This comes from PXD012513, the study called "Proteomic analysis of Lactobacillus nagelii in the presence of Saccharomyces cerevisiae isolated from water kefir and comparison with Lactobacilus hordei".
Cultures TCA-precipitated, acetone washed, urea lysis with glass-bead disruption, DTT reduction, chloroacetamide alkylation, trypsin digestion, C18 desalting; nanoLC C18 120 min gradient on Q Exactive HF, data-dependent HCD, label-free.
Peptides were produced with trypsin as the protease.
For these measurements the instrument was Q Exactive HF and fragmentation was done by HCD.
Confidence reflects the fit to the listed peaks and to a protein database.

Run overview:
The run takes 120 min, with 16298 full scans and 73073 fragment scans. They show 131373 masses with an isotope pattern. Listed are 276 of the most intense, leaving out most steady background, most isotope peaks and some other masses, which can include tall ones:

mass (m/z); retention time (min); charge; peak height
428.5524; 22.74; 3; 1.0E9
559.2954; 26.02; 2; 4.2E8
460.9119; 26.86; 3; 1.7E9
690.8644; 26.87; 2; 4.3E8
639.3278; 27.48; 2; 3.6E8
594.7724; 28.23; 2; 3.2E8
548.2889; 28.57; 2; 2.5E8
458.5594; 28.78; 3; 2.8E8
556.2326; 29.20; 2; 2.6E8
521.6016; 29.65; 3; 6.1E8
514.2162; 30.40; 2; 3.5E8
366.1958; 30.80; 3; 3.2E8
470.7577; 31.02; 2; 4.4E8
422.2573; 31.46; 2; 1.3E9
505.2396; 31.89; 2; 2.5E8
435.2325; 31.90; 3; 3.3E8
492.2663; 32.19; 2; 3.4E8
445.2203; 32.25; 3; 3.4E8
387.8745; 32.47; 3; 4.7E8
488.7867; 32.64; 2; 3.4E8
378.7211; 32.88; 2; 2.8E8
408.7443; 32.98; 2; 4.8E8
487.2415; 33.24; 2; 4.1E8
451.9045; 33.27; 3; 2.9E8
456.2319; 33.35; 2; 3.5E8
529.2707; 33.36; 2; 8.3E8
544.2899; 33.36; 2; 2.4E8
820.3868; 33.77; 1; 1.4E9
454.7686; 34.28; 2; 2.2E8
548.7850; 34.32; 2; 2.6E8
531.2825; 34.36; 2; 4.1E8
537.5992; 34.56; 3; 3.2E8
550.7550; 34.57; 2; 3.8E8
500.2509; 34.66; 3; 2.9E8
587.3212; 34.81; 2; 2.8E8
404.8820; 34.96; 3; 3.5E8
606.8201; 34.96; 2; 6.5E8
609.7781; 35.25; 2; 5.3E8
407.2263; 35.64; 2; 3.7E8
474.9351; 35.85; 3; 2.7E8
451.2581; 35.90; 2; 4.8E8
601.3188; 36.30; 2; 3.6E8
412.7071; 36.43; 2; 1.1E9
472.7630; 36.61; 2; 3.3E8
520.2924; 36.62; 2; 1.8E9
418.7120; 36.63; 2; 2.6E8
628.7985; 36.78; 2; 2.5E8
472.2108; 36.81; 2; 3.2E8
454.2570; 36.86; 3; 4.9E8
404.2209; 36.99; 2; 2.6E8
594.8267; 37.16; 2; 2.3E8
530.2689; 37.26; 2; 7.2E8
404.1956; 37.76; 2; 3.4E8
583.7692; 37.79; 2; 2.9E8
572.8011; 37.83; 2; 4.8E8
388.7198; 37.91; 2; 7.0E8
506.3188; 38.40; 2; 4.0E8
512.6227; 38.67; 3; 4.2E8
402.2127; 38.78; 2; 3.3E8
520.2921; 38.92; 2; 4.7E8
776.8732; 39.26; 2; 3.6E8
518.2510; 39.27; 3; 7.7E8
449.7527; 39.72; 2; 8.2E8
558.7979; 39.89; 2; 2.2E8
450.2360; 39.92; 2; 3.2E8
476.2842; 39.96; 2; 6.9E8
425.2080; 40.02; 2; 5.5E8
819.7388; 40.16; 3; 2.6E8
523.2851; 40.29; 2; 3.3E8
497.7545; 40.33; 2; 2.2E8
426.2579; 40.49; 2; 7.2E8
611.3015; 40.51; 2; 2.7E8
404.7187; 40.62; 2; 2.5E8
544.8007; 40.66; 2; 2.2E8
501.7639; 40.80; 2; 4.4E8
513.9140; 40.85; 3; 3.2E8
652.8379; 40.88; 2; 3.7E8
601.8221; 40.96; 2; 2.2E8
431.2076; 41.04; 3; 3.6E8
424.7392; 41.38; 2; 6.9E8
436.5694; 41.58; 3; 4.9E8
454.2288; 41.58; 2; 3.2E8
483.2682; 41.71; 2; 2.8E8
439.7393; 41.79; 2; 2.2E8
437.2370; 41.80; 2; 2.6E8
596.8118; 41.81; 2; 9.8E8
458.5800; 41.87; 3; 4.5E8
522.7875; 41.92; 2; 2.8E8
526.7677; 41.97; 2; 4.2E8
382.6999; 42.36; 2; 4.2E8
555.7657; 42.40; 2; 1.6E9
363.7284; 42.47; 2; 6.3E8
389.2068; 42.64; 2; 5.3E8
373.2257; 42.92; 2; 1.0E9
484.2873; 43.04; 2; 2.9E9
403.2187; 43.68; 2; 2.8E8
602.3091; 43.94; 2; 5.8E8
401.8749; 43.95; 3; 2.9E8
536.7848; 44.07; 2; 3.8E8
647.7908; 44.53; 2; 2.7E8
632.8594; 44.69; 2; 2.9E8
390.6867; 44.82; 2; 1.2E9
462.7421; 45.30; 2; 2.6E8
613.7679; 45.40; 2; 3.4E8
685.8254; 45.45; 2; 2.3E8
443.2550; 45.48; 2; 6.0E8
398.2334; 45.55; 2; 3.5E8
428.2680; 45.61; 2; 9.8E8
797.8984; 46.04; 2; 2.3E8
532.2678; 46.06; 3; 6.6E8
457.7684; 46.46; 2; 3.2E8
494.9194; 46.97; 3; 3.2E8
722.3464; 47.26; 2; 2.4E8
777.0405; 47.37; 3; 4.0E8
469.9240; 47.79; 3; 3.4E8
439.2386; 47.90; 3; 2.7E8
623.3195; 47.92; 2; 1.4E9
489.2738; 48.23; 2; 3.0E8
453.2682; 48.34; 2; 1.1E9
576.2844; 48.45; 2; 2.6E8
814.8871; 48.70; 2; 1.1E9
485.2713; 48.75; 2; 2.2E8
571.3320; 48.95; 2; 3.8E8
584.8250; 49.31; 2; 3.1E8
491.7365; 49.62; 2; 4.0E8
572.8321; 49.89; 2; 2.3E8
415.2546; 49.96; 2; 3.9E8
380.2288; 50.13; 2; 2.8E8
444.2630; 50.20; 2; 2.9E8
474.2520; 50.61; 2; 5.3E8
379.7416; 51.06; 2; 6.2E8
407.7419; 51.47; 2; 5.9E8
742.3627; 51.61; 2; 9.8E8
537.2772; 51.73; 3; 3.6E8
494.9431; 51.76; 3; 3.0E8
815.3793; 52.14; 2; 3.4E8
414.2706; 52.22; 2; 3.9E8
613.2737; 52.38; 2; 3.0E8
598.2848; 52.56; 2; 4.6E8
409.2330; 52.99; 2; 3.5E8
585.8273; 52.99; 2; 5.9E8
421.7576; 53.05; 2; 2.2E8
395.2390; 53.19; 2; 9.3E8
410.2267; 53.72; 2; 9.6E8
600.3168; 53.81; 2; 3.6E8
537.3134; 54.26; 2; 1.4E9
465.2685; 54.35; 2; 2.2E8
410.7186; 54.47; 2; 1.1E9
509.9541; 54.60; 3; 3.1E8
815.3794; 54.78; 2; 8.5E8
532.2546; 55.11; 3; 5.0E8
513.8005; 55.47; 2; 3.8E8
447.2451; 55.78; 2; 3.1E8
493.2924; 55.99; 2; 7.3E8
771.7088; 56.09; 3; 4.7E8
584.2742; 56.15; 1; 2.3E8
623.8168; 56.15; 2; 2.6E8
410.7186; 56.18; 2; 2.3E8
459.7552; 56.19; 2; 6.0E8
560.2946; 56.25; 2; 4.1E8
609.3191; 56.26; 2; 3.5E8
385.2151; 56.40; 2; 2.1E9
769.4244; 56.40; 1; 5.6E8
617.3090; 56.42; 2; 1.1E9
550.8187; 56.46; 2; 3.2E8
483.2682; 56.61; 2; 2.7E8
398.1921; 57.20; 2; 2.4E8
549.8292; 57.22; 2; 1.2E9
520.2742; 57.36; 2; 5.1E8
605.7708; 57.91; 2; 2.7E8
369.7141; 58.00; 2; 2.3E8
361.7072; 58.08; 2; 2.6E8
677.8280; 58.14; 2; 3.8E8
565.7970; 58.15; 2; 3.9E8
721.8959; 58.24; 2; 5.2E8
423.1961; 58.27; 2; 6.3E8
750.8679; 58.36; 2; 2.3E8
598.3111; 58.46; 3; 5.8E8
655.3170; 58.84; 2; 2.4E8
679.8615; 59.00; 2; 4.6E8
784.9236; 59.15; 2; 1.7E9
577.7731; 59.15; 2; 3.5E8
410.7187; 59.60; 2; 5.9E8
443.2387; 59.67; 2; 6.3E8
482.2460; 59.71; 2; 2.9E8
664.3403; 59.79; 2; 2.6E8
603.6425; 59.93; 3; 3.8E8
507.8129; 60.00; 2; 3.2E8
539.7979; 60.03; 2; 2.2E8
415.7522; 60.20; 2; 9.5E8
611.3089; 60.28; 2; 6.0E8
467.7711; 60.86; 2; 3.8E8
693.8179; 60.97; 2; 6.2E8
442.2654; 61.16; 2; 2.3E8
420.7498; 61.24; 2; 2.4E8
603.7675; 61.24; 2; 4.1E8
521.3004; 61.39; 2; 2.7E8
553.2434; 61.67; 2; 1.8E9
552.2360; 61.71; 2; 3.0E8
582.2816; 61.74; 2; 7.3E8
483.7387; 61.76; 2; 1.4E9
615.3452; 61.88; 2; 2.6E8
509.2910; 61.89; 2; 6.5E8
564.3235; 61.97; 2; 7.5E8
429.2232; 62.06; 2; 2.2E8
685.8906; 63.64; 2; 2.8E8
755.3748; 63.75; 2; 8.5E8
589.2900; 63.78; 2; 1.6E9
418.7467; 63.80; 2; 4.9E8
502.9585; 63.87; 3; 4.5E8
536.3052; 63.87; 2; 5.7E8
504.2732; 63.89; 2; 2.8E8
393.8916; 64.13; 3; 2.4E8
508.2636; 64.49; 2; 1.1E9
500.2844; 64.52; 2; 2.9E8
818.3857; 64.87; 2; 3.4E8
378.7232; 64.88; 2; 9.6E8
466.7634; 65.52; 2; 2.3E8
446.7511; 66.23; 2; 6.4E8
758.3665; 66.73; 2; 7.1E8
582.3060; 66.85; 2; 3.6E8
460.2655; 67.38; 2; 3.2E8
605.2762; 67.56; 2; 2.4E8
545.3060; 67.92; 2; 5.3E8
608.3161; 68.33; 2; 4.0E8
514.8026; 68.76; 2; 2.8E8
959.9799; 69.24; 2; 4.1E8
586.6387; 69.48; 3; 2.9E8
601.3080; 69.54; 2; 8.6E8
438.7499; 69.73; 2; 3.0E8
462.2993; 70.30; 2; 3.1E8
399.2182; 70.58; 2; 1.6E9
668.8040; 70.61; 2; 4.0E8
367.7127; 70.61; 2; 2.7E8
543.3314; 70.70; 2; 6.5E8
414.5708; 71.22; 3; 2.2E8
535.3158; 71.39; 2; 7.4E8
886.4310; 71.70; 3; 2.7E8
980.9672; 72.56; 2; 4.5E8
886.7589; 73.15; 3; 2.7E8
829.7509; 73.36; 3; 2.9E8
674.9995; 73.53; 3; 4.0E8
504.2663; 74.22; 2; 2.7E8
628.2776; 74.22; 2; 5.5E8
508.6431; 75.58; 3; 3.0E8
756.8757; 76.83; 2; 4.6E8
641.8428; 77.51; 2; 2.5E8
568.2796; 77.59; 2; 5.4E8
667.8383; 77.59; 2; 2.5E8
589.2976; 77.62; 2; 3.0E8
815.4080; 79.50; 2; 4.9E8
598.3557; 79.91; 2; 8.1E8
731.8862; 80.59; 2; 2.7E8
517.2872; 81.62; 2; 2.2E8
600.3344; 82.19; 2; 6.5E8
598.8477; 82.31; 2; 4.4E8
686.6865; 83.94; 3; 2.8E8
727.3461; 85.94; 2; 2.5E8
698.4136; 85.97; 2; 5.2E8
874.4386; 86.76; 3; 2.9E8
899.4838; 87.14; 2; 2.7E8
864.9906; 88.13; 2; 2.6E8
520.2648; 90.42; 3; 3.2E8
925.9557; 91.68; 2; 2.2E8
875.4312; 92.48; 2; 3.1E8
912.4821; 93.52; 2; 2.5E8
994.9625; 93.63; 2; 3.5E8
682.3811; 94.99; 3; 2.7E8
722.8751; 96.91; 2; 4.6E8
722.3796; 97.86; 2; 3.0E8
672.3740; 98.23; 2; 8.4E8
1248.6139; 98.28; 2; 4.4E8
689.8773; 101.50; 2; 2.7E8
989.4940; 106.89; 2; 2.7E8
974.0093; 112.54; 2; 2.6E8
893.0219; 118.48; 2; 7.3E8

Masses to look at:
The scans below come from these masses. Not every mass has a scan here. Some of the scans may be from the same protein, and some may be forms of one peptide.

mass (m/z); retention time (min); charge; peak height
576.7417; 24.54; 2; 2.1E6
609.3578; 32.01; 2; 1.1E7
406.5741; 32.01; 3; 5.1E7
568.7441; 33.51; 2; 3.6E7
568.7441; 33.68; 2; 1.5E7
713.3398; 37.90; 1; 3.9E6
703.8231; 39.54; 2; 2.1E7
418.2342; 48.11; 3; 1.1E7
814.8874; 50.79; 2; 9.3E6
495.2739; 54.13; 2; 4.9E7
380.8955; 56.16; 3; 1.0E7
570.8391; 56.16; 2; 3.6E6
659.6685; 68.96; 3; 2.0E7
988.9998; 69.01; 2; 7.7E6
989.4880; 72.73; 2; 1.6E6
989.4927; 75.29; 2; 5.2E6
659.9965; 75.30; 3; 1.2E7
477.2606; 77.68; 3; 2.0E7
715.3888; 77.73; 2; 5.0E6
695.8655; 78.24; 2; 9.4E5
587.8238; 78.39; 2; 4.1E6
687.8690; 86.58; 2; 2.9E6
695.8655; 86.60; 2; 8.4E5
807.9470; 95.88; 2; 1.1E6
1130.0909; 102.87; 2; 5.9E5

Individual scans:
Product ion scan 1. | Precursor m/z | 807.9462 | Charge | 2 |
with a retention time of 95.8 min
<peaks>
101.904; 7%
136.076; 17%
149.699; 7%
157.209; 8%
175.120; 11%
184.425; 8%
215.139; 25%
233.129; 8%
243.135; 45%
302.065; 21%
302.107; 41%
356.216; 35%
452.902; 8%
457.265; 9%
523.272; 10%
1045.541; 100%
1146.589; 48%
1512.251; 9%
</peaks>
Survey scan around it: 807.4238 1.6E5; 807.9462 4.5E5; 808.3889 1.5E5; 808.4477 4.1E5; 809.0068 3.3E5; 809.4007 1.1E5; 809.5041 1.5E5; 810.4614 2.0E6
What each peak is:
| m/z | ion |
|---|---|
| 175.12 | y1 |
| 215.14 | a2 |
| 243.14 | b2 |
| 356.22 | b3 |
| 523.27 | y9++ |
| 1045.54 | y9 |
| 1146.59 | y10 |
Peptide call: ELLITPAGEQLFQR (prob. 0.90)

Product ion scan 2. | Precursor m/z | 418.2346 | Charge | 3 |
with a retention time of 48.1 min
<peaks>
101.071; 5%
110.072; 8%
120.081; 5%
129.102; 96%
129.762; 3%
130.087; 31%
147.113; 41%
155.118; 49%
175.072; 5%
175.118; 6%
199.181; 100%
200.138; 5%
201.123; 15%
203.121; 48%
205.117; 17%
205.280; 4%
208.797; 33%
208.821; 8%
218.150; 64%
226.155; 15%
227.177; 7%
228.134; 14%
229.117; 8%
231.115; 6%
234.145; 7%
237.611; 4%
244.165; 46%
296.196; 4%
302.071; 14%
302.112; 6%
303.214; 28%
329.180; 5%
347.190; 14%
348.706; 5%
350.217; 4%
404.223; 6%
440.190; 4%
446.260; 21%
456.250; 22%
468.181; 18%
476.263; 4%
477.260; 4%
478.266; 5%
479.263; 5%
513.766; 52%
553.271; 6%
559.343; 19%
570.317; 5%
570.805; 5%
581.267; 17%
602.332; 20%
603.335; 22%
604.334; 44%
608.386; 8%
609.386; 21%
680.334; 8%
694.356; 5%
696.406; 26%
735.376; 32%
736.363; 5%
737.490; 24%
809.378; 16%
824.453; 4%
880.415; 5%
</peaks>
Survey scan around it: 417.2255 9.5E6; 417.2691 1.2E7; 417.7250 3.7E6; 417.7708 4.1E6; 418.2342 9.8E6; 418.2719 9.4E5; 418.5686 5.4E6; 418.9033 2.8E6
What each peak is:
| m/z | ion |
|---|---|
| 101.07 | Q immonium |
| 110.07 | H immonium |
| 129.10 | y1-H2O |
| 130.09 | y1-NH3 |
| 147.11 | y1 |
| 199.18 | a2 |
| 200.14 | y2-H2O |
| 201.12 | y2-NH3 |
| 218.15 | y2 |
| 227.18 | b2 |
| 329.18 | y3-H2O |
| 347.19 | y3 |
| 348.71 | y6++ |
| 350.22 | internal HLV |
| 404.22 | b7++ |
| 446.26 | y4 |
| 456.25 | y8++ |
| 468.18 | internal DSQH |
| 479.26 | internal HLVE |
| 513.77 | y9++ |
| 559.34 | y5 |
| 570.32 | y10++ |
| 694.36 | b6 |
| 696.41 | y6 |
| 824.45 | y7 |
Peptide call: LIDSQHLVEAK (prob. 0.99)

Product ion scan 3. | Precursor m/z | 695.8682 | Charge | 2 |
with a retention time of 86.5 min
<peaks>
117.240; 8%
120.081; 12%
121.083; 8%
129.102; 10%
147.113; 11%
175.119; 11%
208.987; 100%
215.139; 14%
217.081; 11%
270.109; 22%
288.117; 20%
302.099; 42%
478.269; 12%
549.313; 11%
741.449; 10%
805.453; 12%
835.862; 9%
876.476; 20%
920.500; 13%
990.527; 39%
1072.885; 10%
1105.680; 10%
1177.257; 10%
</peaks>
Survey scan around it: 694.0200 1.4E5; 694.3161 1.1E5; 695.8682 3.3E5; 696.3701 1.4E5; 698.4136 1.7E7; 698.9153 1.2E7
What each peak is:
| m/z | ion |
|---|---|
| 129.10 | y1-H2O |
| 147.11 | y1 |
| 270.11 | b3-H2O |
| 288.12 | b3 |
| 478.27 | y4 |
| 741.45 | y7-CH4SO |
| 805.45 | y7 |
| 876.48 | y8 |
| 990.53 | y9 |
Peptide call: ASEINADVILM[+15.9949]AK (prob. 0.99)

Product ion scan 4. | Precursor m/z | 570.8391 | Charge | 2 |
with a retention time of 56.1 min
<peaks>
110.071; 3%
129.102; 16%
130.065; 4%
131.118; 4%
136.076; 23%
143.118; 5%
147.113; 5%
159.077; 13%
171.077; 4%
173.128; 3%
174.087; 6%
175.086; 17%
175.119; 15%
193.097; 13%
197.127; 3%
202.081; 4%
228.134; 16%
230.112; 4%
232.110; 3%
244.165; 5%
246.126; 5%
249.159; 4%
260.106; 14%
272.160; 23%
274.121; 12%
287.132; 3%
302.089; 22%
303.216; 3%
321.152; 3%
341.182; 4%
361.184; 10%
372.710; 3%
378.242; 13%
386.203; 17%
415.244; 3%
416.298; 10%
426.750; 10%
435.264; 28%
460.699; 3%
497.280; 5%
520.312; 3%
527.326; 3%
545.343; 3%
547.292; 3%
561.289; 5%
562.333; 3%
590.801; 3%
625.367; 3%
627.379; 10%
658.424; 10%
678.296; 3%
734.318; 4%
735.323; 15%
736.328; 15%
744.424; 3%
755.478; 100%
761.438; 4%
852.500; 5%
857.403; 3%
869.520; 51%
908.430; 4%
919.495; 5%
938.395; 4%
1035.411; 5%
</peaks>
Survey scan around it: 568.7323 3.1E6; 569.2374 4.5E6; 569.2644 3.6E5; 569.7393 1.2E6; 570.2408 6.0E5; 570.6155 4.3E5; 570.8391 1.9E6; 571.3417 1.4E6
What each peak is:
| m/z | ion |
|---|---|
| 129.10 | y1-H2O |
| 147.11 | y1 |
| 159.08 | b2 |
| 228.13 | internal IN |
| 244.17 | a3 |
| 272.16 | b3 |
| 303.22 | y2 |
| 378.24 | y6++ |
| 386.20 | b4 |
| 416.30 | y3 |
| 426.75 | y7-NH3++ |
| 435.26 | y7++ |
| 520.31 | y9++ |
| 527.33 | y4-H2O |
| 545.34 | y4 |
| 562.33 | precursor-NH3++ |
| 658.42 | y5 |
| 755.48 | y6 |
| 852.50 | y7-NH3 |
| 869.52 | y7 |
Peptide call: TGINPLEIRK (prob. 0.99)

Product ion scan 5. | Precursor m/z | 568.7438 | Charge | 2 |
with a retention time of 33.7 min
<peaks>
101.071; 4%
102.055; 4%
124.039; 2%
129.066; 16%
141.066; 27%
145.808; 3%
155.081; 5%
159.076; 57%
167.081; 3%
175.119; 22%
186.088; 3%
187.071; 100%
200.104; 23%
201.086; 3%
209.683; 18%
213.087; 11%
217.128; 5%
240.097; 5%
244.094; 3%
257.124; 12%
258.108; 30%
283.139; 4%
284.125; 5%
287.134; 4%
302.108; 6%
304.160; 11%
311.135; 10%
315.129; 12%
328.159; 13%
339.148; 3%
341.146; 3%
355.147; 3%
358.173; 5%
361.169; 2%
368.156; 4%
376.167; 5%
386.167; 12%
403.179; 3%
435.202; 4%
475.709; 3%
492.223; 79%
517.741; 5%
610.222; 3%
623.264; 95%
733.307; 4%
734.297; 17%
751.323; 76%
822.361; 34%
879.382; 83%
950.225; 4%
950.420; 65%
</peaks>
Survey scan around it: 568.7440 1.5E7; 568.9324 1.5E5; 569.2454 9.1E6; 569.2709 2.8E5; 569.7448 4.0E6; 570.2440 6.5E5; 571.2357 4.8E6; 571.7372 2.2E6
What each peak is:
| m/z | ion |
|---|---|
| 101.07 | Q immonium |
| 102.06 | E immonium |
| 129.07 | internal AG |
| 159.08 | a2 |
| 175.12 | y1 |
| 187.07 | b2 |
| 200.10 | internal AQ |
| 201.09 | internal EA |
| 240.10 | b3-H2O |
| 257.12 | internal GAQ |
| 258.11 | b3 |
| 287.13 | y2-NH3 |
| 304.16 | y2 |
| 315.13 | b4 |
| 328.16 | internal AGAQ |
| 358.17 | a5 |
| 368.16 | b5-H2O |
| 376.17 | y6++ |
| 386.17 | b5 |
| 435.20 | y3 |
| 475.71 | y9++ |
| 492.22 | y4 |
| 623.26 | y5 |
| 733.31 | y6-H2O |
| 734.30 | y6-NH3 |
| 751.32 | y6 |
| 822.36 | y7 |
| 879.38 | y8 |
| 950.42 | y9 |
Peptide call: GEAGAQMGMER (prob. 0.99)

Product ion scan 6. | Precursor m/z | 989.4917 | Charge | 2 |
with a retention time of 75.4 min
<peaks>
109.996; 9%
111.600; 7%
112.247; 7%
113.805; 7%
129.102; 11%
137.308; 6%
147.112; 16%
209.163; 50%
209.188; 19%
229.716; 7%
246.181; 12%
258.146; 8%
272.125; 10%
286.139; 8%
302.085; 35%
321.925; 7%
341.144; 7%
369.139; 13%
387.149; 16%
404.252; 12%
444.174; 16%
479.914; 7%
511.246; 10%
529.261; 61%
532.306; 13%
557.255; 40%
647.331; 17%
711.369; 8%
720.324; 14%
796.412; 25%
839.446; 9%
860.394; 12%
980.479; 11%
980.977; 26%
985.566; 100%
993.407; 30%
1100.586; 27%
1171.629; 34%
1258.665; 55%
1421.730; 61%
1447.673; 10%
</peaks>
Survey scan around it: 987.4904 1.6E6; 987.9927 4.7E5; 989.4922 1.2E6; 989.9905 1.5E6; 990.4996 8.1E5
What each peak is:
| m/z | ion |
|---|---|
| 129.10 | y1-H2O |
| 147.11 | y1 |
| 246.18 | y2 |
| 258.15 | internal SAV |
| 272.13 | b3 |
| 286.14 | internal DGI |
| 369.14 | b4-H2O |
| 387.15 | b4 |
| 404.25 | y4 |
| 444.17 | b5 |
| 529.26 | a6 |
| 532.31 | y5 |
| 557.26 | b6 |
| 647.33 | y6 |
| 711.37 | y13++ |
| 720.32 | b7 |
| 796.41 | y15++ |
| 860.39 | b9-H2O |
| 980.48 | precursor-H2O++ |
| 980.98 | precursor-NH3++ |
| 985.57 | y9 |
| 993.41 | b10 |
| 1100.59 | y10 |
| 1171.63 | y11 |
| 1258.67 | y12 |
| 1421.73 | y13 |
Peptide call: N[+0.9840]GVDGIYSADPLKDQSAVK (prob. 0.98)

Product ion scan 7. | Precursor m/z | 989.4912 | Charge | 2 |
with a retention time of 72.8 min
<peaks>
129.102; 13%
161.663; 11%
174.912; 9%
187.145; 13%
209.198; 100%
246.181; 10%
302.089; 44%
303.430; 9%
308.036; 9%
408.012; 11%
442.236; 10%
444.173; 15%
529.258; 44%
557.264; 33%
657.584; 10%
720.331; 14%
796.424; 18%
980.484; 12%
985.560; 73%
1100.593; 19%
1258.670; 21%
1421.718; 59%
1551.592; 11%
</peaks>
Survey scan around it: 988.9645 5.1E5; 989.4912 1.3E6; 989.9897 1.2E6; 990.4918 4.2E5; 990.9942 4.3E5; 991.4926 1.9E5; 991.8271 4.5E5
Same precursor as scan 6, but 3 min earlier. Recurring here: that scan's b6, b7, y2, y9, y10, y12, y13 and y15++.
What each peak is:
| m/z | ion |
|---|---|
| 129.10 | y1-H2O |
| 246.18 | y2 |
| 444.17 | b5 |
| 529.26 | a6 |
| 557.26 | b6 |
| 720.33 | b7 |
| 796.42 | y15++ |
| 980.48 | precursor-H2O++ |
| 985.56 | y9 |
| 1100.59 | y10 |
| 1258.67 | y12 |
| 1421.72 | y13 |
Peptide call: N[+0.9840]GVDGIYSADPLKDQSAVK (prob. 0.85)

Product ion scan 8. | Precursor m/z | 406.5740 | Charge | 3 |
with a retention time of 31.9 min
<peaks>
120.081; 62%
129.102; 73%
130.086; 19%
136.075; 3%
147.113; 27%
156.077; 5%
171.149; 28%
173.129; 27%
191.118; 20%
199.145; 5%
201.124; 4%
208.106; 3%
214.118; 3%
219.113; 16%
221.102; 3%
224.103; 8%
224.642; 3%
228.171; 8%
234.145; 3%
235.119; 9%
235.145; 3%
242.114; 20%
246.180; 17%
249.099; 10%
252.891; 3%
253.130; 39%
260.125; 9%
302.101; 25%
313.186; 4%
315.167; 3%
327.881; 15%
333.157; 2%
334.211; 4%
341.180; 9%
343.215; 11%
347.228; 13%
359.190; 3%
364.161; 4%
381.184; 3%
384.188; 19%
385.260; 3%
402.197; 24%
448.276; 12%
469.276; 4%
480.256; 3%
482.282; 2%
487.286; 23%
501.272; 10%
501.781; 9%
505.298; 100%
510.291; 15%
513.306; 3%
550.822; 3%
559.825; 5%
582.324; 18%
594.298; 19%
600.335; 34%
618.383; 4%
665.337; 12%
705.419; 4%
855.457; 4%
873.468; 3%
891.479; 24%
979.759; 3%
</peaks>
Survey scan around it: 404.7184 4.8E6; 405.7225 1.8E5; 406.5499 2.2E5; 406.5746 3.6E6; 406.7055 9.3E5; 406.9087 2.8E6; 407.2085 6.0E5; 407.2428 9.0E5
What each peak is:
| m/z | ion |
|---|---|
| 129.10 | y1-H2O |
| 130.09 | y1-NH3 |
| 147.11 | y1 |
| 171.15 | a2 |
| 173.13 | internal SI-CO |
| 199.15 | b2 |
| 201.12 | internal SI |
| 224.64 | y4++ |
| 228.17 | y2-H2O |
| 242.11 | internal GTT-H2O |
| 246.18 | y2 |
| 260.13 | internal GTT |
| 315.17 | internal KGE |
| 347.23 | y3 |
| 359.19 | internal SIGT |
| 402.20 | internal KGES |
| 448.28 | y4 |
| 487.29 | y5-H2O |
| 501.78 | y10-NH3++ |
| 505.30 | y5 |
| 510.29 | y10++ |
| 513.31 | b5 |
| 550.82 | y11-H2O++ |
| 559.83 | y11++ |
| 582.32 | b6-H2O |
| 600.34 | b6 |
| 618.38 | y6 |
| 705.42 | y7 |
| 873.47 | y9-H2O |
| 891.48 | y9 |
Peptide call: VVKGESIGTTVK (prob. 0.99)

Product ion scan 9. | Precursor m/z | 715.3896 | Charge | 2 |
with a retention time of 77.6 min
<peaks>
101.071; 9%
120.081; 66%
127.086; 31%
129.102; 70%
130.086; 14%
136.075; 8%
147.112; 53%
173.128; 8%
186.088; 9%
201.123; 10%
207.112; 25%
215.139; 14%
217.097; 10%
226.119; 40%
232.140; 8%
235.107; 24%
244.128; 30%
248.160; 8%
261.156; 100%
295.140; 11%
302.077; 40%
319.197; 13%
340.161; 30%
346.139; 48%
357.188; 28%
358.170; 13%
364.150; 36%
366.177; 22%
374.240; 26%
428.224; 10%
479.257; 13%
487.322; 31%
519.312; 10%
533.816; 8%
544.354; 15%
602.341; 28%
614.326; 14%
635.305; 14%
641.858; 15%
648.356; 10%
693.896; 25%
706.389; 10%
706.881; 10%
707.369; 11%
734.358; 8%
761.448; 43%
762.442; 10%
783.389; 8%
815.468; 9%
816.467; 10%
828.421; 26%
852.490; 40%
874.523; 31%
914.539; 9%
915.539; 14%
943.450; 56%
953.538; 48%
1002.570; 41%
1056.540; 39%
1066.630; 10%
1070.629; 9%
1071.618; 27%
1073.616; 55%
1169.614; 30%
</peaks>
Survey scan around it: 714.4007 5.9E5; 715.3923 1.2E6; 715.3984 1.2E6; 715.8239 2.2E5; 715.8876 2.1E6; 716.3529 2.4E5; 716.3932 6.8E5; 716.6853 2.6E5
What each peak is:
| m/z | ion |
|---|---|
| 120.08 | F immonium |
| 129.10 | y1-H2O |
| 130.09 | y1-NH3 |
| 147.11 | y1 |
| 207.11 | a2 |
| 215.14 | internal LT |
| 217.10 | b2-H2O |
| 235.11 | b2 |
| 244.13 | y2-NH3 |
| 261.16 | y2 |
| 346.14 | b3-H2O |
| 358.17 | b6++ |
| 364.15 | b3 |
| 366.18 | internal HLD |
| 374.24 | y3 |
| 479.26 | internal HLDI |
| 487.32 | y4 |
| 533.82 | y9++ |
| 602.34 | y5 |
| 641.86 | y11++ |
| 706.39 | precursor-H2O++ |
| 706.88 | precursor-NH3++ |
| 828.42 | b7 |
| 852.49 | y7 |
| 943.45 | b8 |
| 953.54 | y8 |
| 1056.54 | b9 |
| 1066.63 | y9 |
| 1169.61 | b10 |
Peptide call: FSELTHLDIINK (prob. 0.99)

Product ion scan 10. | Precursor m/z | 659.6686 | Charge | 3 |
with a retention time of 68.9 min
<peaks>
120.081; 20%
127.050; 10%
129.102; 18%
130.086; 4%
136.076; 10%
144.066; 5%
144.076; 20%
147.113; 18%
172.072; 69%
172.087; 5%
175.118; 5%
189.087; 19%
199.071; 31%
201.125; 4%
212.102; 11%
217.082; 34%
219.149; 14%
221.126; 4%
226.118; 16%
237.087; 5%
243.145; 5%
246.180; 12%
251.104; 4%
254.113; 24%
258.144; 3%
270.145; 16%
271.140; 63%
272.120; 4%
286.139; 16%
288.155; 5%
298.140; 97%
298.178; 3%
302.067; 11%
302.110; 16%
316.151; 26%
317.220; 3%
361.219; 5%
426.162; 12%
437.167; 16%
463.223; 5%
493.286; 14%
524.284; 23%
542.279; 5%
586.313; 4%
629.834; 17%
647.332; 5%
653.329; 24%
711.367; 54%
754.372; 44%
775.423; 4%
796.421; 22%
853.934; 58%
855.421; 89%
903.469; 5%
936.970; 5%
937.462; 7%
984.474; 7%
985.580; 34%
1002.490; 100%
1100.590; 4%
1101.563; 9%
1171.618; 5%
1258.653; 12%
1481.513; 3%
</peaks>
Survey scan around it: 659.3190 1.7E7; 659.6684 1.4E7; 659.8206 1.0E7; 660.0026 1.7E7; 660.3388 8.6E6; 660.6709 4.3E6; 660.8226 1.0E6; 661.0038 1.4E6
Relative to scan 7, the neutral mass is about 0.98 Da lighter. Shared peaks include scan 7's y2, y9, y10, y12 and y15++.
What each peak is:
| m/z | ion |
|---|---|
| 129.10 | y1-H2O |
| 130.09 | y1-NH3 |
| 136.08 | Y immonium |
| 144.08 | a2 |
| 147.11 | y1 |
| 172.07 | b2 |
| 243.15 | a3 |
| 246.18 | y2 |
| 254.11 | b3-NH3 |
| 258.14 | y5-NH3++ |
| 271.14 | b3 |
| 286.14 | internal DGI |
| 317.22 | y3 |
| 426.16 | b5-NH3 |
| 437.17 | internal YSAD |
| 493.29 | y9++ |
| 542.28 | y10-NH3++ |
| 586.31 | y11++ |
| 629.83 | y12++ |
| 647.33 | y6 |
| 711.37 | y13++ |
| 775.42 | y7 |
| 796.42 | y15++ |
| 853.93 | y16++ |
| 903.47 | y17++ |
| 985.58 | y9 |
| 1100.59 | y10 |
| 1171.62 | y11 |
| 1258.65 | y12 |
Peptide call: NGVDGIYSADPLKDQSAVK (prob. 0.99)

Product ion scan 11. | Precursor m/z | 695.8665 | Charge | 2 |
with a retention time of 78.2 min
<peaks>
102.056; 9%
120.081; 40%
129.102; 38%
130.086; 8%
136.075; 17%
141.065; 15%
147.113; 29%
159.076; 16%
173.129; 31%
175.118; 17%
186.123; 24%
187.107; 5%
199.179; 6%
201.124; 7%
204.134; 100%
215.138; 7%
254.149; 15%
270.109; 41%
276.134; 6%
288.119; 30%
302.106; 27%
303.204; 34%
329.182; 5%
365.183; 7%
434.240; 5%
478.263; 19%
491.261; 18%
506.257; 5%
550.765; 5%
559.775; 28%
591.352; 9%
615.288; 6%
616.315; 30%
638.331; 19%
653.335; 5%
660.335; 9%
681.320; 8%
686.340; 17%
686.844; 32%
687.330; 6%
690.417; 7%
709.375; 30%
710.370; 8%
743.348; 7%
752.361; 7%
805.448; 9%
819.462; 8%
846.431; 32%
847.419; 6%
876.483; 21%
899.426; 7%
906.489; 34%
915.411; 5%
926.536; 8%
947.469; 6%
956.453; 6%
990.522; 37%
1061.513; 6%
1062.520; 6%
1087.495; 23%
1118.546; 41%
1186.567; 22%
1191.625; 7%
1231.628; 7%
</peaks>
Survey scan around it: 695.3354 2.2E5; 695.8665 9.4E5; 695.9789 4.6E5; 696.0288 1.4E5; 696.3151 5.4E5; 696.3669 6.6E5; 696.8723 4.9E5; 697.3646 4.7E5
The same precursor as scan 3, but 8 min earlier. Shared peaks include scan 3's b3, y1, y4, y7, y8 and y9.
What each peak is:
| m/z | ion |
|---|---|
| 102.06 | E immonium |
| 129.10 | y1-H2O |
| 130.09 | y1-NH3 |
| 141.07 | b2-H2O |
| 147.11 | y1 |
| 159.08 | b2 |
| 201.12 | y2-NH3 |
| 270.11 | b3-H2O |
| 288.12 | b3 |
| 365.18 | y3 |
| 478.26 | y4 |
| 591.35 | y5 |
| 660.34 | y12++ |
| 690.42 | y6 |
| 805.45 | y7 |
| 876.48 | y8 |
| 990.52 | y9 |
Peptide call: ASEINADVILM[+15.9949]AK (prob. 0.99)

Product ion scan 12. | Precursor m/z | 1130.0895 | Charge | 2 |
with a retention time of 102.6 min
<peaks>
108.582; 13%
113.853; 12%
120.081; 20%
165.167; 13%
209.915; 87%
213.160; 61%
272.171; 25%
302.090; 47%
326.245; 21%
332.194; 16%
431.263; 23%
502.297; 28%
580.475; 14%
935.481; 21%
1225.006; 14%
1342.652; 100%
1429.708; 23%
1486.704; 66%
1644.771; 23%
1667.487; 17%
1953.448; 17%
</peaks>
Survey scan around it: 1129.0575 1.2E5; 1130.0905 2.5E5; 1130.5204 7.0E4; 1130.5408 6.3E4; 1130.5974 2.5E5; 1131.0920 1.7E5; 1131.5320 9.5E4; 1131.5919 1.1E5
What each peak is:
| m/z | ion |
|---|---|
| 120.08 | F immonium |
| 213.16 | b2 |
| 326.25 | b3 |
| 431.26 | internal VIFA |
| 935.48 | y9 |
| 1342.65 | y12 |
| 1429.71 | y13 |
| 1486.70 | y14 |
| 1644.77 | y16 |
Peptide call: IVIFAAGTGSPYFSTDTTAALR (prob. 0.90)

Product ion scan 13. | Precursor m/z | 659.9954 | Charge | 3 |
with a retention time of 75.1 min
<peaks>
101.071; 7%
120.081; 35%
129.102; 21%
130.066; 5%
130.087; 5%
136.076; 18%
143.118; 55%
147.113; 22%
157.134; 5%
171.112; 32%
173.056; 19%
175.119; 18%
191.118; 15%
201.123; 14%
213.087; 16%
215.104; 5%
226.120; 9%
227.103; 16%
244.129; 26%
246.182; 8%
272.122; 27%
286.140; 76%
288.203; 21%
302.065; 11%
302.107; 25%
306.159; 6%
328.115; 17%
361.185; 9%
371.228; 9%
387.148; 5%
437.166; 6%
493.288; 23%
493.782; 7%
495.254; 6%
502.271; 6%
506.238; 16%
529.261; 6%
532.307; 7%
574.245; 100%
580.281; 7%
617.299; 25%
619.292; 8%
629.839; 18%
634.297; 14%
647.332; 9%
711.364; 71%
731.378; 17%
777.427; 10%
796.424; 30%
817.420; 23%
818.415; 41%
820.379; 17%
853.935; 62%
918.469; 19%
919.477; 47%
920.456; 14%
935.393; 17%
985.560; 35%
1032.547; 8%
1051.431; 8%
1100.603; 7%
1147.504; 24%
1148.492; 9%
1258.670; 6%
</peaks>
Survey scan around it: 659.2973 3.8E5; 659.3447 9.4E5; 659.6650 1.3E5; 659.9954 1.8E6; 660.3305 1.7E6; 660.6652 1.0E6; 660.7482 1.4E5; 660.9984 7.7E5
The same neutral mass as scan 7, in a different charge state, but 2 min later. The peaks in common include scan 7's y2, y9, y10, y12 and y15++.
What each peak is:
| m/z | ion |
|---|---|
| 101.07 | Q immonium |
| 129.10 | y1-H2O |
| 130.09 | y1-NH3 |
| 136.08 | Y immonium |
| 147.11 | y1 |
| 173.06 | b2 |
| 244.13 | a3 |
| 246.18 | y2 |
| 272.12 | b3 |
| 286.14 | internal DGI |
| 387.15 | b4 |
| 437.17 | internal YSAD |
| 493.29 | y9++ |
| 532.31 | y5 |
| 629.84 | y12++ |
| 647.33 | y6 |
| 711.36 | y13++ |
| 796.42 | y15++ |
| 853.94 | y16++ |
| 985.56 | y9 |
| 1100.60 | y10 |
| 1258.67 | y12 |
Peptide call: N[+0.9840]GVDGIYSADPLKDQSAVK (prob. 0.98)

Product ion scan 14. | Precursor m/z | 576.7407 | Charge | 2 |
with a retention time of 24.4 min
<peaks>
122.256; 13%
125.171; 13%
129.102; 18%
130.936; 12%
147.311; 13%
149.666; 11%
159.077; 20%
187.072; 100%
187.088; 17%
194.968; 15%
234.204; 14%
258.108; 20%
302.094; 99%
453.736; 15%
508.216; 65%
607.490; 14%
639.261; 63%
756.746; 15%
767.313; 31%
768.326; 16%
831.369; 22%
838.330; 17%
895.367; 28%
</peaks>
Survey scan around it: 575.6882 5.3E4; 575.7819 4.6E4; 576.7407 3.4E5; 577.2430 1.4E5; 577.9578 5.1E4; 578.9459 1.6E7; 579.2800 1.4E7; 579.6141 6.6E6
Compared with scan 5, the neutral mass is about 15.99 Da heavier. The peaks in common include scan 5's b2 and b3. Moved by the same mass: that scan's y4 to 508.22, y5 to 639.26, y6 to 767.31, y8 to 895.37.
What each peak is:
| m/z | ion |
|---|---|
| 159.08 | a2 |
| 187.07 | b2 |
| 258.11 | b3 |
| 508.22 | y4 |
| 639.26 | y5 |
| 767.31 | y6 |
| 895.37 | y8 |
Peptide call: GEAGAQMGM[+15.9949]ER (prob. 0.98)

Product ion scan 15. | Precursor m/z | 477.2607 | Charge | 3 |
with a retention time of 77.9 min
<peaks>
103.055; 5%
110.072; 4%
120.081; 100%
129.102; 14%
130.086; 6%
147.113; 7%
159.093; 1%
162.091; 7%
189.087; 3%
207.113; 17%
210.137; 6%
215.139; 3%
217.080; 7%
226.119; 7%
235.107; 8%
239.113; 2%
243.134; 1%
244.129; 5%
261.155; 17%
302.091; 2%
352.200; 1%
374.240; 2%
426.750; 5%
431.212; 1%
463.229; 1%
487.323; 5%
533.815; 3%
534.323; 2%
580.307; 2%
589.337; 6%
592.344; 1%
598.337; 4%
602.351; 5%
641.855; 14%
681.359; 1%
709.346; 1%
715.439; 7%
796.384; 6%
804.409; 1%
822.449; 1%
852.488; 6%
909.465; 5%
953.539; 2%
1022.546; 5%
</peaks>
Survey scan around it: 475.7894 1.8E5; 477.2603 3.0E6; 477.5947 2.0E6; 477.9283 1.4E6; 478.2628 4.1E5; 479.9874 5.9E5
The same neutral mass as scan 9, at another charge and at about the same time. Recurring here: scan 9's y2, y3, y4, y5, y7, y8, y9++ and y11++.
What each peak is:
| m/z | ion |
|---|---|
| 110.07 | H immonium |
| 120.08 | F immonium |
| 129.10 | y1-H2O |
| 130.09 | y1-NH3 |
| 147.11 | y1 |
| 189.09 | internal SE-CO |
| 207.11 | a2 |
| 215.14 | internal LT |
| 217.08 | internal SE |
| 235.11 | b2 |
| 239.11 | internal TH |
| 243.13 | internal EL |
| 244.13 | y2-NH3 |
| 261.16 | y2 |
| 352.20 | internal LTH |
| 374.24 | y3 |
| 426.75 | y7++ |
| 431.21 | internal SELT |
| 463.23 | b8-H2O++ |
| 487.32 | y4 |
| 533.82 | y9++ |
| 589.34 | y10-H2O++ |
| 598.34 | y10++ |
| 602.35 | y5 |
| 641.86 | y11++ |
| 715.44 | y6 |
| 852.49 | y7 |
| 953.54 | y8 |
Peptide call: FSELTHLDIINK (prob. 0.99)

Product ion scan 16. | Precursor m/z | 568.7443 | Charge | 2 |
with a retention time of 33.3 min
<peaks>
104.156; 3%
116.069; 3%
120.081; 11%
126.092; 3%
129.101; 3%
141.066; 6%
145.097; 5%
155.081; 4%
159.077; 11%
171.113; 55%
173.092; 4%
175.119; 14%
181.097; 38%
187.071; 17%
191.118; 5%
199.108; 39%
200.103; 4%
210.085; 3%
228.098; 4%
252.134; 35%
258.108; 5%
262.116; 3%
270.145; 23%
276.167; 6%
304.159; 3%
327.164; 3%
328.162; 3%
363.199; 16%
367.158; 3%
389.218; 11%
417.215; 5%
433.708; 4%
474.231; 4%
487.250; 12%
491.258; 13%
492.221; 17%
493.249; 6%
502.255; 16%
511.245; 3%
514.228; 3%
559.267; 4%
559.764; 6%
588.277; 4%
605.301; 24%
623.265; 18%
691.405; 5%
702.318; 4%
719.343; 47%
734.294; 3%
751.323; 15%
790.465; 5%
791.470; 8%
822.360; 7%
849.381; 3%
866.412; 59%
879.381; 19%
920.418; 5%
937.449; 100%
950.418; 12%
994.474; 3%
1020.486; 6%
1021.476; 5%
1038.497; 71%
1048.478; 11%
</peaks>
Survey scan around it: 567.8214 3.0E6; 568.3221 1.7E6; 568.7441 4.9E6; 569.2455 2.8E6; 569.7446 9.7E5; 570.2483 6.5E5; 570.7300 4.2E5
Same precursor as scan 5 and at about the same time. The peaks in common include that scan's y1, y2, y4, y5, y6, y7, y8 and y9.
What each peak is:
| m/z | ion |
|---|---|
| 159.08 | a2 |
| 175.12 | y1 |
| 187.07 | b2 |
| 258.11 | b3 |
| 304.16 | y2 |
| 367.16 | y6-H2O++ |
| 492.22 | y4 |
| 514.23 | b6 |
| 623.27 | y5 |
| 734.29 | y6-NH3 |
| 751.32 | y6 |
| 822.36 | y7 |
| 879.38 | y8 |
| 950.42 | y9 |
Peptide call: GEAGAQMGMER (prob. 0.99)

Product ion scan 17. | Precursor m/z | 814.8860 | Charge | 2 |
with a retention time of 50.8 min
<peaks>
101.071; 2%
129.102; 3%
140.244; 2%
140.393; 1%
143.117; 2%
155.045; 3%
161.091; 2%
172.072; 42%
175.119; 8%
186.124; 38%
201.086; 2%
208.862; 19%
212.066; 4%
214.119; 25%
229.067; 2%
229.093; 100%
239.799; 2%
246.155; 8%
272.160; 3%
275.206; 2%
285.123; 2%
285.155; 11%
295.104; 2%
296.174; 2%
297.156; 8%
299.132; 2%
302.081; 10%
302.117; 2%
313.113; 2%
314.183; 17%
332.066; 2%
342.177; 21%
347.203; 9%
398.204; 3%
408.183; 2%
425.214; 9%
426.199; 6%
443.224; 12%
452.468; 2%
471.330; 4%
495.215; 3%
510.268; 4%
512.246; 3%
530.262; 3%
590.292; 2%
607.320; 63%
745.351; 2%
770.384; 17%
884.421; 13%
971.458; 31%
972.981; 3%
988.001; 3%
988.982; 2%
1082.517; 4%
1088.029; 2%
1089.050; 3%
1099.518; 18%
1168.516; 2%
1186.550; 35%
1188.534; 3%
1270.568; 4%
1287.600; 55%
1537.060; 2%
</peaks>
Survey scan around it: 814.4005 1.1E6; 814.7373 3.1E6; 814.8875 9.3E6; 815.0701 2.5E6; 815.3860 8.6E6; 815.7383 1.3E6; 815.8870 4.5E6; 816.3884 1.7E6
What each peak is: -
Peptide call: unknown

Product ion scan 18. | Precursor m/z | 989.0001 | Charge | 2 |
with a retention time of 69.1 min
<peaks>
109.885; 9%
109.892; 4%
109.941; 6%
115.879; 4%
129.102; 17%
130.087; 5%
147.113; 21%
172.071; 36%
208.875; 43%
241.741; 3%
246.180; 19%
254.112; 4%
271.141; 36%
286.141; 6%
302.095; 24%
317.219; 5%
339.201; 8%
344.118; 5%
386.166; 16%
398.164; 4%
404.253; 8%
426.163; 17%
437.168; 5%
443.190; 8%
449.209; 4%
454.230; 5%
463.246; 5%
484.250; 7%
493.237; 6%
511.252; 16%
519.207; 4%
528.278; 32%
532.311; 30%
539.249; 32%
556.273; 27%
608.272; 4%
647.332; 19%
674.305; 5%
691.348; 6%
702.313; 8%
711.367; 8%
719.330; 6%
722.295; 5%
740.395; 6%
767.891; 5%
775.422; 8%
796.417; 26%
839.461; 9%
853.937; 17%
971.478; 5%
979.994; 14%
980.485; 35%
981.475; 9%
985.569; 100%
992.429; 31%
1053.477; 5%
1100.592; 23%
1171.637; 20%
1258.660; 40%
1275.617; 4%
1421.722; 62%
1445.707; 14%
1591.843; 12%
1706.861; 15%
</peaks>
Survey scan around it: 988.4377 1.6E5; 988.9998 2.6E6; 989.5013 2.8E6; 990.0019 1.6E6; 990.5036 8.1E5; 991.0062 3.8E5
The same neutral mass as scan 10, at another charge and at about the same time. The peaks in common include that scan's y7, y9, y10, y11, y12, y13++, y15++ and y16++.
What each peak is:
| m/z | ion |
|---|---|
| 129.10 | y1-H2O |
| 130.09 | y1-NH3 |
| 147.11 | y1 |
| 172.07 | b2 |
| 246.18 | y2 |
| 254.11 | b3-NH3 |
| 271.14 | b3 |
| 286.14 | internal DGI |
| 317.22 | y3 |
| 386.17 | b4 |
| 404.25 | y4 |
| 426.16 | b5-NH3 |
| 437.17 | internal YSAD |
| 443.19 | b5 |
| 528.28 | a6 |
| 532.31 | y5 |
| 539.25 | b6-NH3 |
| 556.27 | b6 |
| 647.33 | y6 |
| 702.31 | b7-NH3 |
| 711.37 | y13++ |
| 719.33 | b7 |
| 775.42 | y7 |
| 796.42 | y15++ |
| 853.94 | y16++ |
| 979.99 | precursor-H2O++ |
| 980.49 | precursor-NH3++ |
| 985.57 | y9 |
| 992.43 | b10 |
| 1100.59 | y10 |
| 1171.64 | y11 |
| 1258.66 | y12 |
| 1421.72 | y13 |
| 1445.71 | b14 |
| 1591.84 | y15 |
| 1706.86 | y16 |
Peptide call: NGVDGIYSADPLKDQSAVK (prob. 0.99)

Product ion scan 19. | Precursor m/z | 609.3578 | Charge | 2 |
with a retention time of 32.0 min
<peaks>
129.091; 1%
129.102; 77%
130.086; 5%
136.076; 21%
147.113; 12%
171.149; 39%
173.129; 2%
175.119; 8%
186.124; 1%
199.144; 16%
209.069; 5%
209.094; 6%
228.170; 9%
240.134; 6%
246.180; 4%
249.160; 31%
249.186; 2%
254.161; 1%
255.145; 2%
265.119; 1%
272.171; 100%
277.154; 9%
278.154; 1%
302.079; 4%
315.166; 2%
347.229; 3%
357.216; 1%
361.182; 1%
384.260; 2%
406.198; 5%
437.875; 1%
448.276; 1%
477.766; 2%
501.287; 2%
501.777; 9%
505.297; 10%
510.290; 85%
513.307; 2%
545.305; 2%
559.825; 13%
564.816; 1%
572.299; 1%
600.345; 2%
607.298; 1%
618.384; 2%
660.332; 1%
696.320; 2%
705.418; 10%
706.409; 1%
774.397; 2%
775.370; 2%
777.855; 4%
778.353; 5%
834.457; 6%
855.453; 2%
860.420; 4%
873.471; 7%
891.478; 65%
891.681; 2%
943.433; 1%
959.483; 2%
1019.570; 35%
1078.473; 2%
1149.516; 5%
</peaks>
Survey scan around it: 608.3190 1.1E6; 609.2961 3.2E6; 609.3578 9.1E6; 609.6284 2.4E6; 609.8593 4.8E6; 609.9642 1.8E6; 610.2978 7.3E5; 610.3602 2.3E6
Same neutral mass as scan 8, at another charge and at about the same time. Recurring here: scan 8's y3, y4, y5, y6, y7, y9, y10++ and y11++.
What each peak is:
| m/z | ion |
|---|---|
| 129.10 | y1-H2O |
| 130.09 | y1-NH3 |
| 147.11 | y1 |
| 171.15 | a2 |
| 186.12 | internal KG |
| 199.14 | b2 |
| 228.17 | y2-H2O |
| 246.18 | y2 |
| 315.17 | internal KGE |
| 347.23 | y3 |
| 357.22 | b7++ |
| 384.26 | b4 |
| 448.28 | y4 |
| 477.77 | b10-H2O++ |
| 501.29 | y10-H2O++ |
| 501.78 | y10-NH3++ |
| 505.30 | y5 |
| 510.29 | y10++ |
| 513.31 | b5 |
| 559.83 | y11++ |
| 600.35 | b6 |
| 618.38 | y6 |
| 705.42 | y7 |
| 834.46 | y8 |
| 873.47 | y9-H2O |
| 891.48 | y9 |
| 1019.57 | y10 |
Peptide call: VVKGESIGTTVK (prob. 0.99)

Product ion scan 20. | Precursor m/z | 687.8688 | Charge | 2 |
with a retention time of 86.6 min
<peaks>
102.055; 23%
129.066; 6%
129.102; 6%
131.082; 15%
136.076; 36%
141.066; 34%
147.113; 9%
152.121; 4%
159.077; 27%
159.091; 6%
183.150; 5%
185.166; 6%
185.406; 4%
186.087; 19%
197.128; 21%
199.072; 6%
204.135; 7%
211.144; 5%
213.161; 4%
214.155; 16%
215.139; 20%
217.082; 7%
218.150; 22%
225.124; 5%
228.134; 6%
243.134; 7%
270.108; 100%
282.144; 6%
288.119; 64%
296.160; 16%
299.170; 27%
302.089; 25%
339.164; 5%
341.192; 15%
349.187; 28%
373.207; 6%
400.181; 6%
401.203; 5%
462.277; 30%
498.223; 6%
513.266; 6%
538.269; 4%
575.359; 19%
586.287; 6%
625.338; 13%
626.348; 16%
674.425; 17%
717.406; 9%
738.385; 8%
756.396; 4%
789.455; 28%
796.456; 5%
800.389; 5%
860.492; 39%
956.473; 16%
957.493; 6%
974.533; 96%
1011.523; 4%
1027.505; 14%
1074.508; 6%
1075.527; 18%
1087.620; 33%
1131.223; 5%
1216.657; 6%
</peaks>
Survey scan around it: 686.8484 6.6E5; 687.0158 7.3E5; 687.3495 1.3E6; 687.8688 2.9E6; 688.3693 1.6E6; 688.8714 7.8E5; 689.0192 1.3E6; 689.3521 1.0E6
Relative to scan 11, this peptide measures about 16.00 Da lighter. Recurring here: scan 11's b2, b3 and y1. Moved by the same mass: that scan's y3 to 349.19, y4 to 462.28, y5 to 575.36, y6 to 674.43, y7 to 789.46.
What each peak is:
| m/z | ion |
|---|---|
| 102.06 | E immonium |
| 129.10 | y1-H2O |
| 131.08 | a2 |
| 141.07 | b2-H2O |
| 147.11 | y1 |
| 159.08 | b2 |
| 185.17 | internal VI-CO |
| 186.09 | internal NA |
| 199.07 | internal SE-H2O |
| 213.16 | internal VI |
| 215.14 | internal EI-CO |
| 217.08 | internal SE |
| 218.15 | y2 |
| 225.12 | internal EI-H2O |
| 228.13 | internal IN |
| 243.13 | internal EI |
| 270.11 | b3-H2O |
| 288.12 | b3 |
| 299.17 | internal INA |
| 349.19 | y3 |
| 373.21 | a4 |
| 400.18 | internal NADV |
| 401.20 | b4 |
| 462.28 | y4 |
| 498.22 | b5-NH3 |
| 575.36 | y5 |
| 586.29 | b6 |
| 674.43 | y6 |
| 789.46 | y7 |
| 800.39 | b8 |
| 860.49 | y8 |
| 974.53 | y9 |
| 1087.62 | y10 |
| 1216.66 | y11 |
Peptide call: ASEINADVILMAK (prob. 0.99)

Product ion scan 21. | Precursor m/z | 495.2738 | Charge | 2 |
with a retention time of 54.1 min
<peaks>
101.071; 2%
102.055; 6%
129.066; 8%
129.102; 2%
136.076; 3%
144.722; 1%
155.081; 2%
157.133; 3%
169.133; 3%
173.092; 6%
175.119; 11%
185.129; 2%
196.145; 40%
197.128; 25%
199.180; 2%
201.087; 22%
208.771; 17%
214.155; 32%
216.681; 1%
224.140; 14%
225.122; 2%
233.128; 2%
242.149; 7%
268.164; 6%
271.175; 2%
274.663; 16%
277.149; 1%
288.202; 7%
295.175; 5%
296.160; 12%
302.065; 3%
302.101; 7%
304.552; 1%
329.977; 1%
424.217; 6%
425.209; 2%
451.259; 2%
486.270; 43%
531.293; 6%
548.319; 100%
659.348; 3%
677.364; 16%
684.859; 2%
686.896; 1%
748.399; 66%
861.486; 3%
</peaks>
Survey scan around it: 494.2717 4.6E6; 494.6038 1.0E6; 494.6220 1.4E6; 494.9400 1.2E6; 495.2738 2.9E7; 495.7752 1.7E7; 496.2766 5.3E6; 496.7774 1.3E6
What each peak is:
| m/z | ion |
|---|---|
| 101.07 | a1 |
| 102.06 | E immonium |
| 136.08 | Y immonium |
| 157.13 | internal IA-CO |
| 173.09 | internal AE-CO |
| 175.12 | y1 |
| 185.13 | internal IA |
| 201.09 | internal AE |
| 214.16 | a2 |
| 224.14 | b2-H2O |
| 225.12 | b2-NH3 |
| 242.15 | b2 |
| 271.18 | y2-NH3 |
| 274.66 | y4++ |
| 288.20 | y2 |
| 295.18 | b3-H2O |
| 296.16 | b3-NH3 |
| 424.22 | b4-H2O |
| 425.21 | b4-NH3 |
| 486.27 | precursor-H2O++ |
| 531.29 | y4-NH3 |
| 548.32 | y4 |
| 659.35 | y5-H2O |
| 677.36 | y5 |
| 748.40 | y6 |
| 861.49 | y7 |
Peptide call: QIAEPYIR (prob. 0.99)

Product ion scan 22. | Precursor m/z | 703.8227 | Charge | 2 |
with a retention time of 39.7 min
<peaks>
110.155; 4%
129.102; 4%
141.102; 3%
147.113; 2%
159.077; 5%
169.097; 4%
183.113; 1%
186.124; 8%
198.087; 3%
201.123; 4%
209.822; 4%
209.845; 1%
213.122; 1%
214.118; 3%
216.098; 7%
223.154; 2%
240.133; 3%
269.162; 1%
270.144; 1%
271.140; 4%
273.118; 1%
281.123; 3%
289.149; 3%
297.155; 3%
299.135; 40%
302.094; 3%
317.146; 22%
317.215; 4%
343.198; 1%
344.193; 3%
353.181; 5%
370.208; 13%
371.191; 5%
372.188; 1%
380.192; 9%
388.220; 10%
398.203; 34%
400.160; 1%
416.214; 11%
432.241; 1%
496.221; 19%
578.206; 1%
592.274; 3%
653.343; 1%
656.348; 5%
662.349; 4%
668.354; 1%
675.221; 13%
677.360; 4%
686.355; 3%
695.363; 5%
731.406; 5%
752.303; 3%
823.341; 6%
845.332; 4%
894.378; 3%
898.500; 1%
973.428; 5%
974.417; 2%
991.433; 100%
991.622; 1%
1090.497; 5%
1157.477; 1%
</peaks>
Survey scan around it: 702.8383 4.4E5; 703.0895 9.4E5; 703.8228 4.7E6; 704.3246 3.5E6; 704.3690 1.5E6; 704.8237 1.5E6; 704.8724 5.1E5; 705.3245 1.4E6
What each peak is: -
Peptide call: unknown

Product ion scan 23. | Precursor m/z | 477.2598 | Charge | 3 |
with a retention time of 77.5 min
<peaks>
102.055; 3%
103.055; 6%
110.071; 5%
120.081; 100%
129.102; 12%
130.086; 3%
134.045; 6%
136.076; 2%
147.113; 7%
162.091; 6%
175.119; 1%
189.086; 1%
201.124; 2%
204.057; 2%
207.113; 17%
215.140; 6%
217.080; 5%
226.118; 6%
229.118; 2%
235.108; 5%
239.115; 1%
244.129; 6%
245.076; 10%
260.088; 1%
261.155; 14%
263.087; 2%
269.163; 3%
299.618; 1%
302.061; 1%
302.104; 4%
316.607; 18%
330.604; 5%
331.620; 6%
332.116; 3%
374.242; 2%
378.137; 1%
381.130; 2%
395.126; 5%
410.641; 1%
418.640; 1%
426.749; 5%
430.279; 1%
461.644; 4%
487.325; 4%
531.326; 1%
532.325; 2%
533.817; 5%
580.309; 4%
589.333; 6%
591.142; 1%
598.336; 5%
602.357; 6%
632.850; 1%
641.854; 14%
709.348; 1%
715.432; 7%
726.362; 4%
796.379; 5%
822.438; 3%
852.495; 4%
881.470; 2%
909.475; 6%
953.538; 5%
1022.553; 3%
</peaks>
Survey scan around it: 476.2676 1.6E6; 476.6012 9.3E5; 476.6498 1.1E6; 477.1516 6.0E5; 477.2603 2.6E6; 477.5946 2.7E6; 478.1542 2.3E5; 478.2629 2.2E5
The same precursor as scan 15 and at about the same time. The peaks in common include scan 15's y5, y6, y7, y7++, y8, y9++, y10++ and y11++.
What each peak is:
| m/z | ion |
|---|---|
| 102.06 | E immonium |
| 110.07 | H immonium |
| 120.08 | F immonium |
| 129.10 | y1-H2O |
| 130.09 | y1-NH3 |
| 147.11 | y1 |
| 201.12 | internal LD-CO |
| 207.11 | a2 |
| 215.14 | internal LT |
| 229.12 | internal LD |
| 235.11 | b2 |
| 239.12 | internal TH |
| 244.13 | y2-NH3 |
| 261.16 | y2 |
| 374.24 | y3 |
| 426.75 | y7++ |
| 487.33 | y4 |
| 533.82 | y9++ |
| 589.33 | y10-H2O++ |
| 598.34 | y10++ |
| 602.36 | y5 |
| 632.85 | y11-H2O++ |
| 641.85 | y11++ |
| 715.43 | y6 |
| 852.50 | y7 |
| 953.54 | y8 |
Peptide call: FSELTHLDIINK (prob. 0.99)

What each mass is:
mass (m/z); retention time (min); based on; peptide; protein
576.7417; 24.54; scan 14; GEAGAQMGM[+15.9949]ER; pyrH
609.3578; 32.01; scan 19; VVKGESIGTTVK; pyrH
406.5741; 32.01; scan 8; VVKGESIGTTVK; pyrH
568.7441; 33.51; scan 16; GEAGAQMGMER; pyrH
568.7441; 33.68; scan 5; GEAGAQMGMER; pyrH
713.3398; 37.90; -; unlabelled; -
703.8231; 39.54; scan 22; unlabelled; -
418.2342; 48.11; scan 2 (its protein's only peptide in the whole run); LIDSQHLVEAK; Transcriptional regulator (A0A3Q8CEM0) (rests on one peptide)
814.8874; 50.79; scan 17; unlabelled; -
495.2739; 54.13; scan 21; QIAEPYIR; pyrH
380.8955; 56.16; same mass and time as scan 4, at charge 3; TGINPLEIRK; pyrH
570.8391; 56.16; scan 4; TGINPLEIRK; pyrH
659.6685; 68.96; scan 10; NGVDGIYSADPLKDQSAVK; pyrH
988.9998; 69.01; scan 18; NGVDGIYSADPLKDQSAVK; pyrH
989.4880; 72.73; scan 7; N[+0.9840]GVDGIYSADPLKDQSAVK; pyrH
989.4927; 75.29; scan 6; N[+0.9840]GVDGIYSADPLKDQSAVK; pyrH
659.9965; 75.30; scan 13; N[+0.9840]GVDGIYSADPLKDQSAVK; pyrH
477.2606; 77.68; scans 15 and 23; FSELTHLDIINK; pyrH
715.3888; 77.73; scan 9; FSELTHLDIINK; pyrH
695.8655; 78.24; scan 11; ASEINADVILM[+15.9949]AK; pyrH
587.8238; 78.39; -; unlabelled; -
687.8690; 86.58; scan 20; ASEINADVILMAK; pyrH
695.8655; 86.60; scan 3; ASEINADVILM[+15.9949]AK; pyrH
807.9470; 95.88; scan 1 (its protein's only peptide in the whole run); ELLITPAGEQLFQR; Malolactic fermentation system transcription activator (A0A3S6QQN1) (rests on one peptide)
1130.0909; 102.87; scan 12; IVIFAAGTGSPYFSTDTTAALR; pyrH

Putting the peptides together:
- Scans 3, 4, 5, 6, 7, 8, 9, 10, 11, 12, 13, 14, 15, 16, 18, 19, 20, 21 and 23: 8 peptides of Uridylate kinase (pyrH, A0A3Q8CDF1, Liquorilactobacillus hordei). These scans cover residues 24-33, 60-70, 109-116, 128-193 and 227-238 of its 240 residues.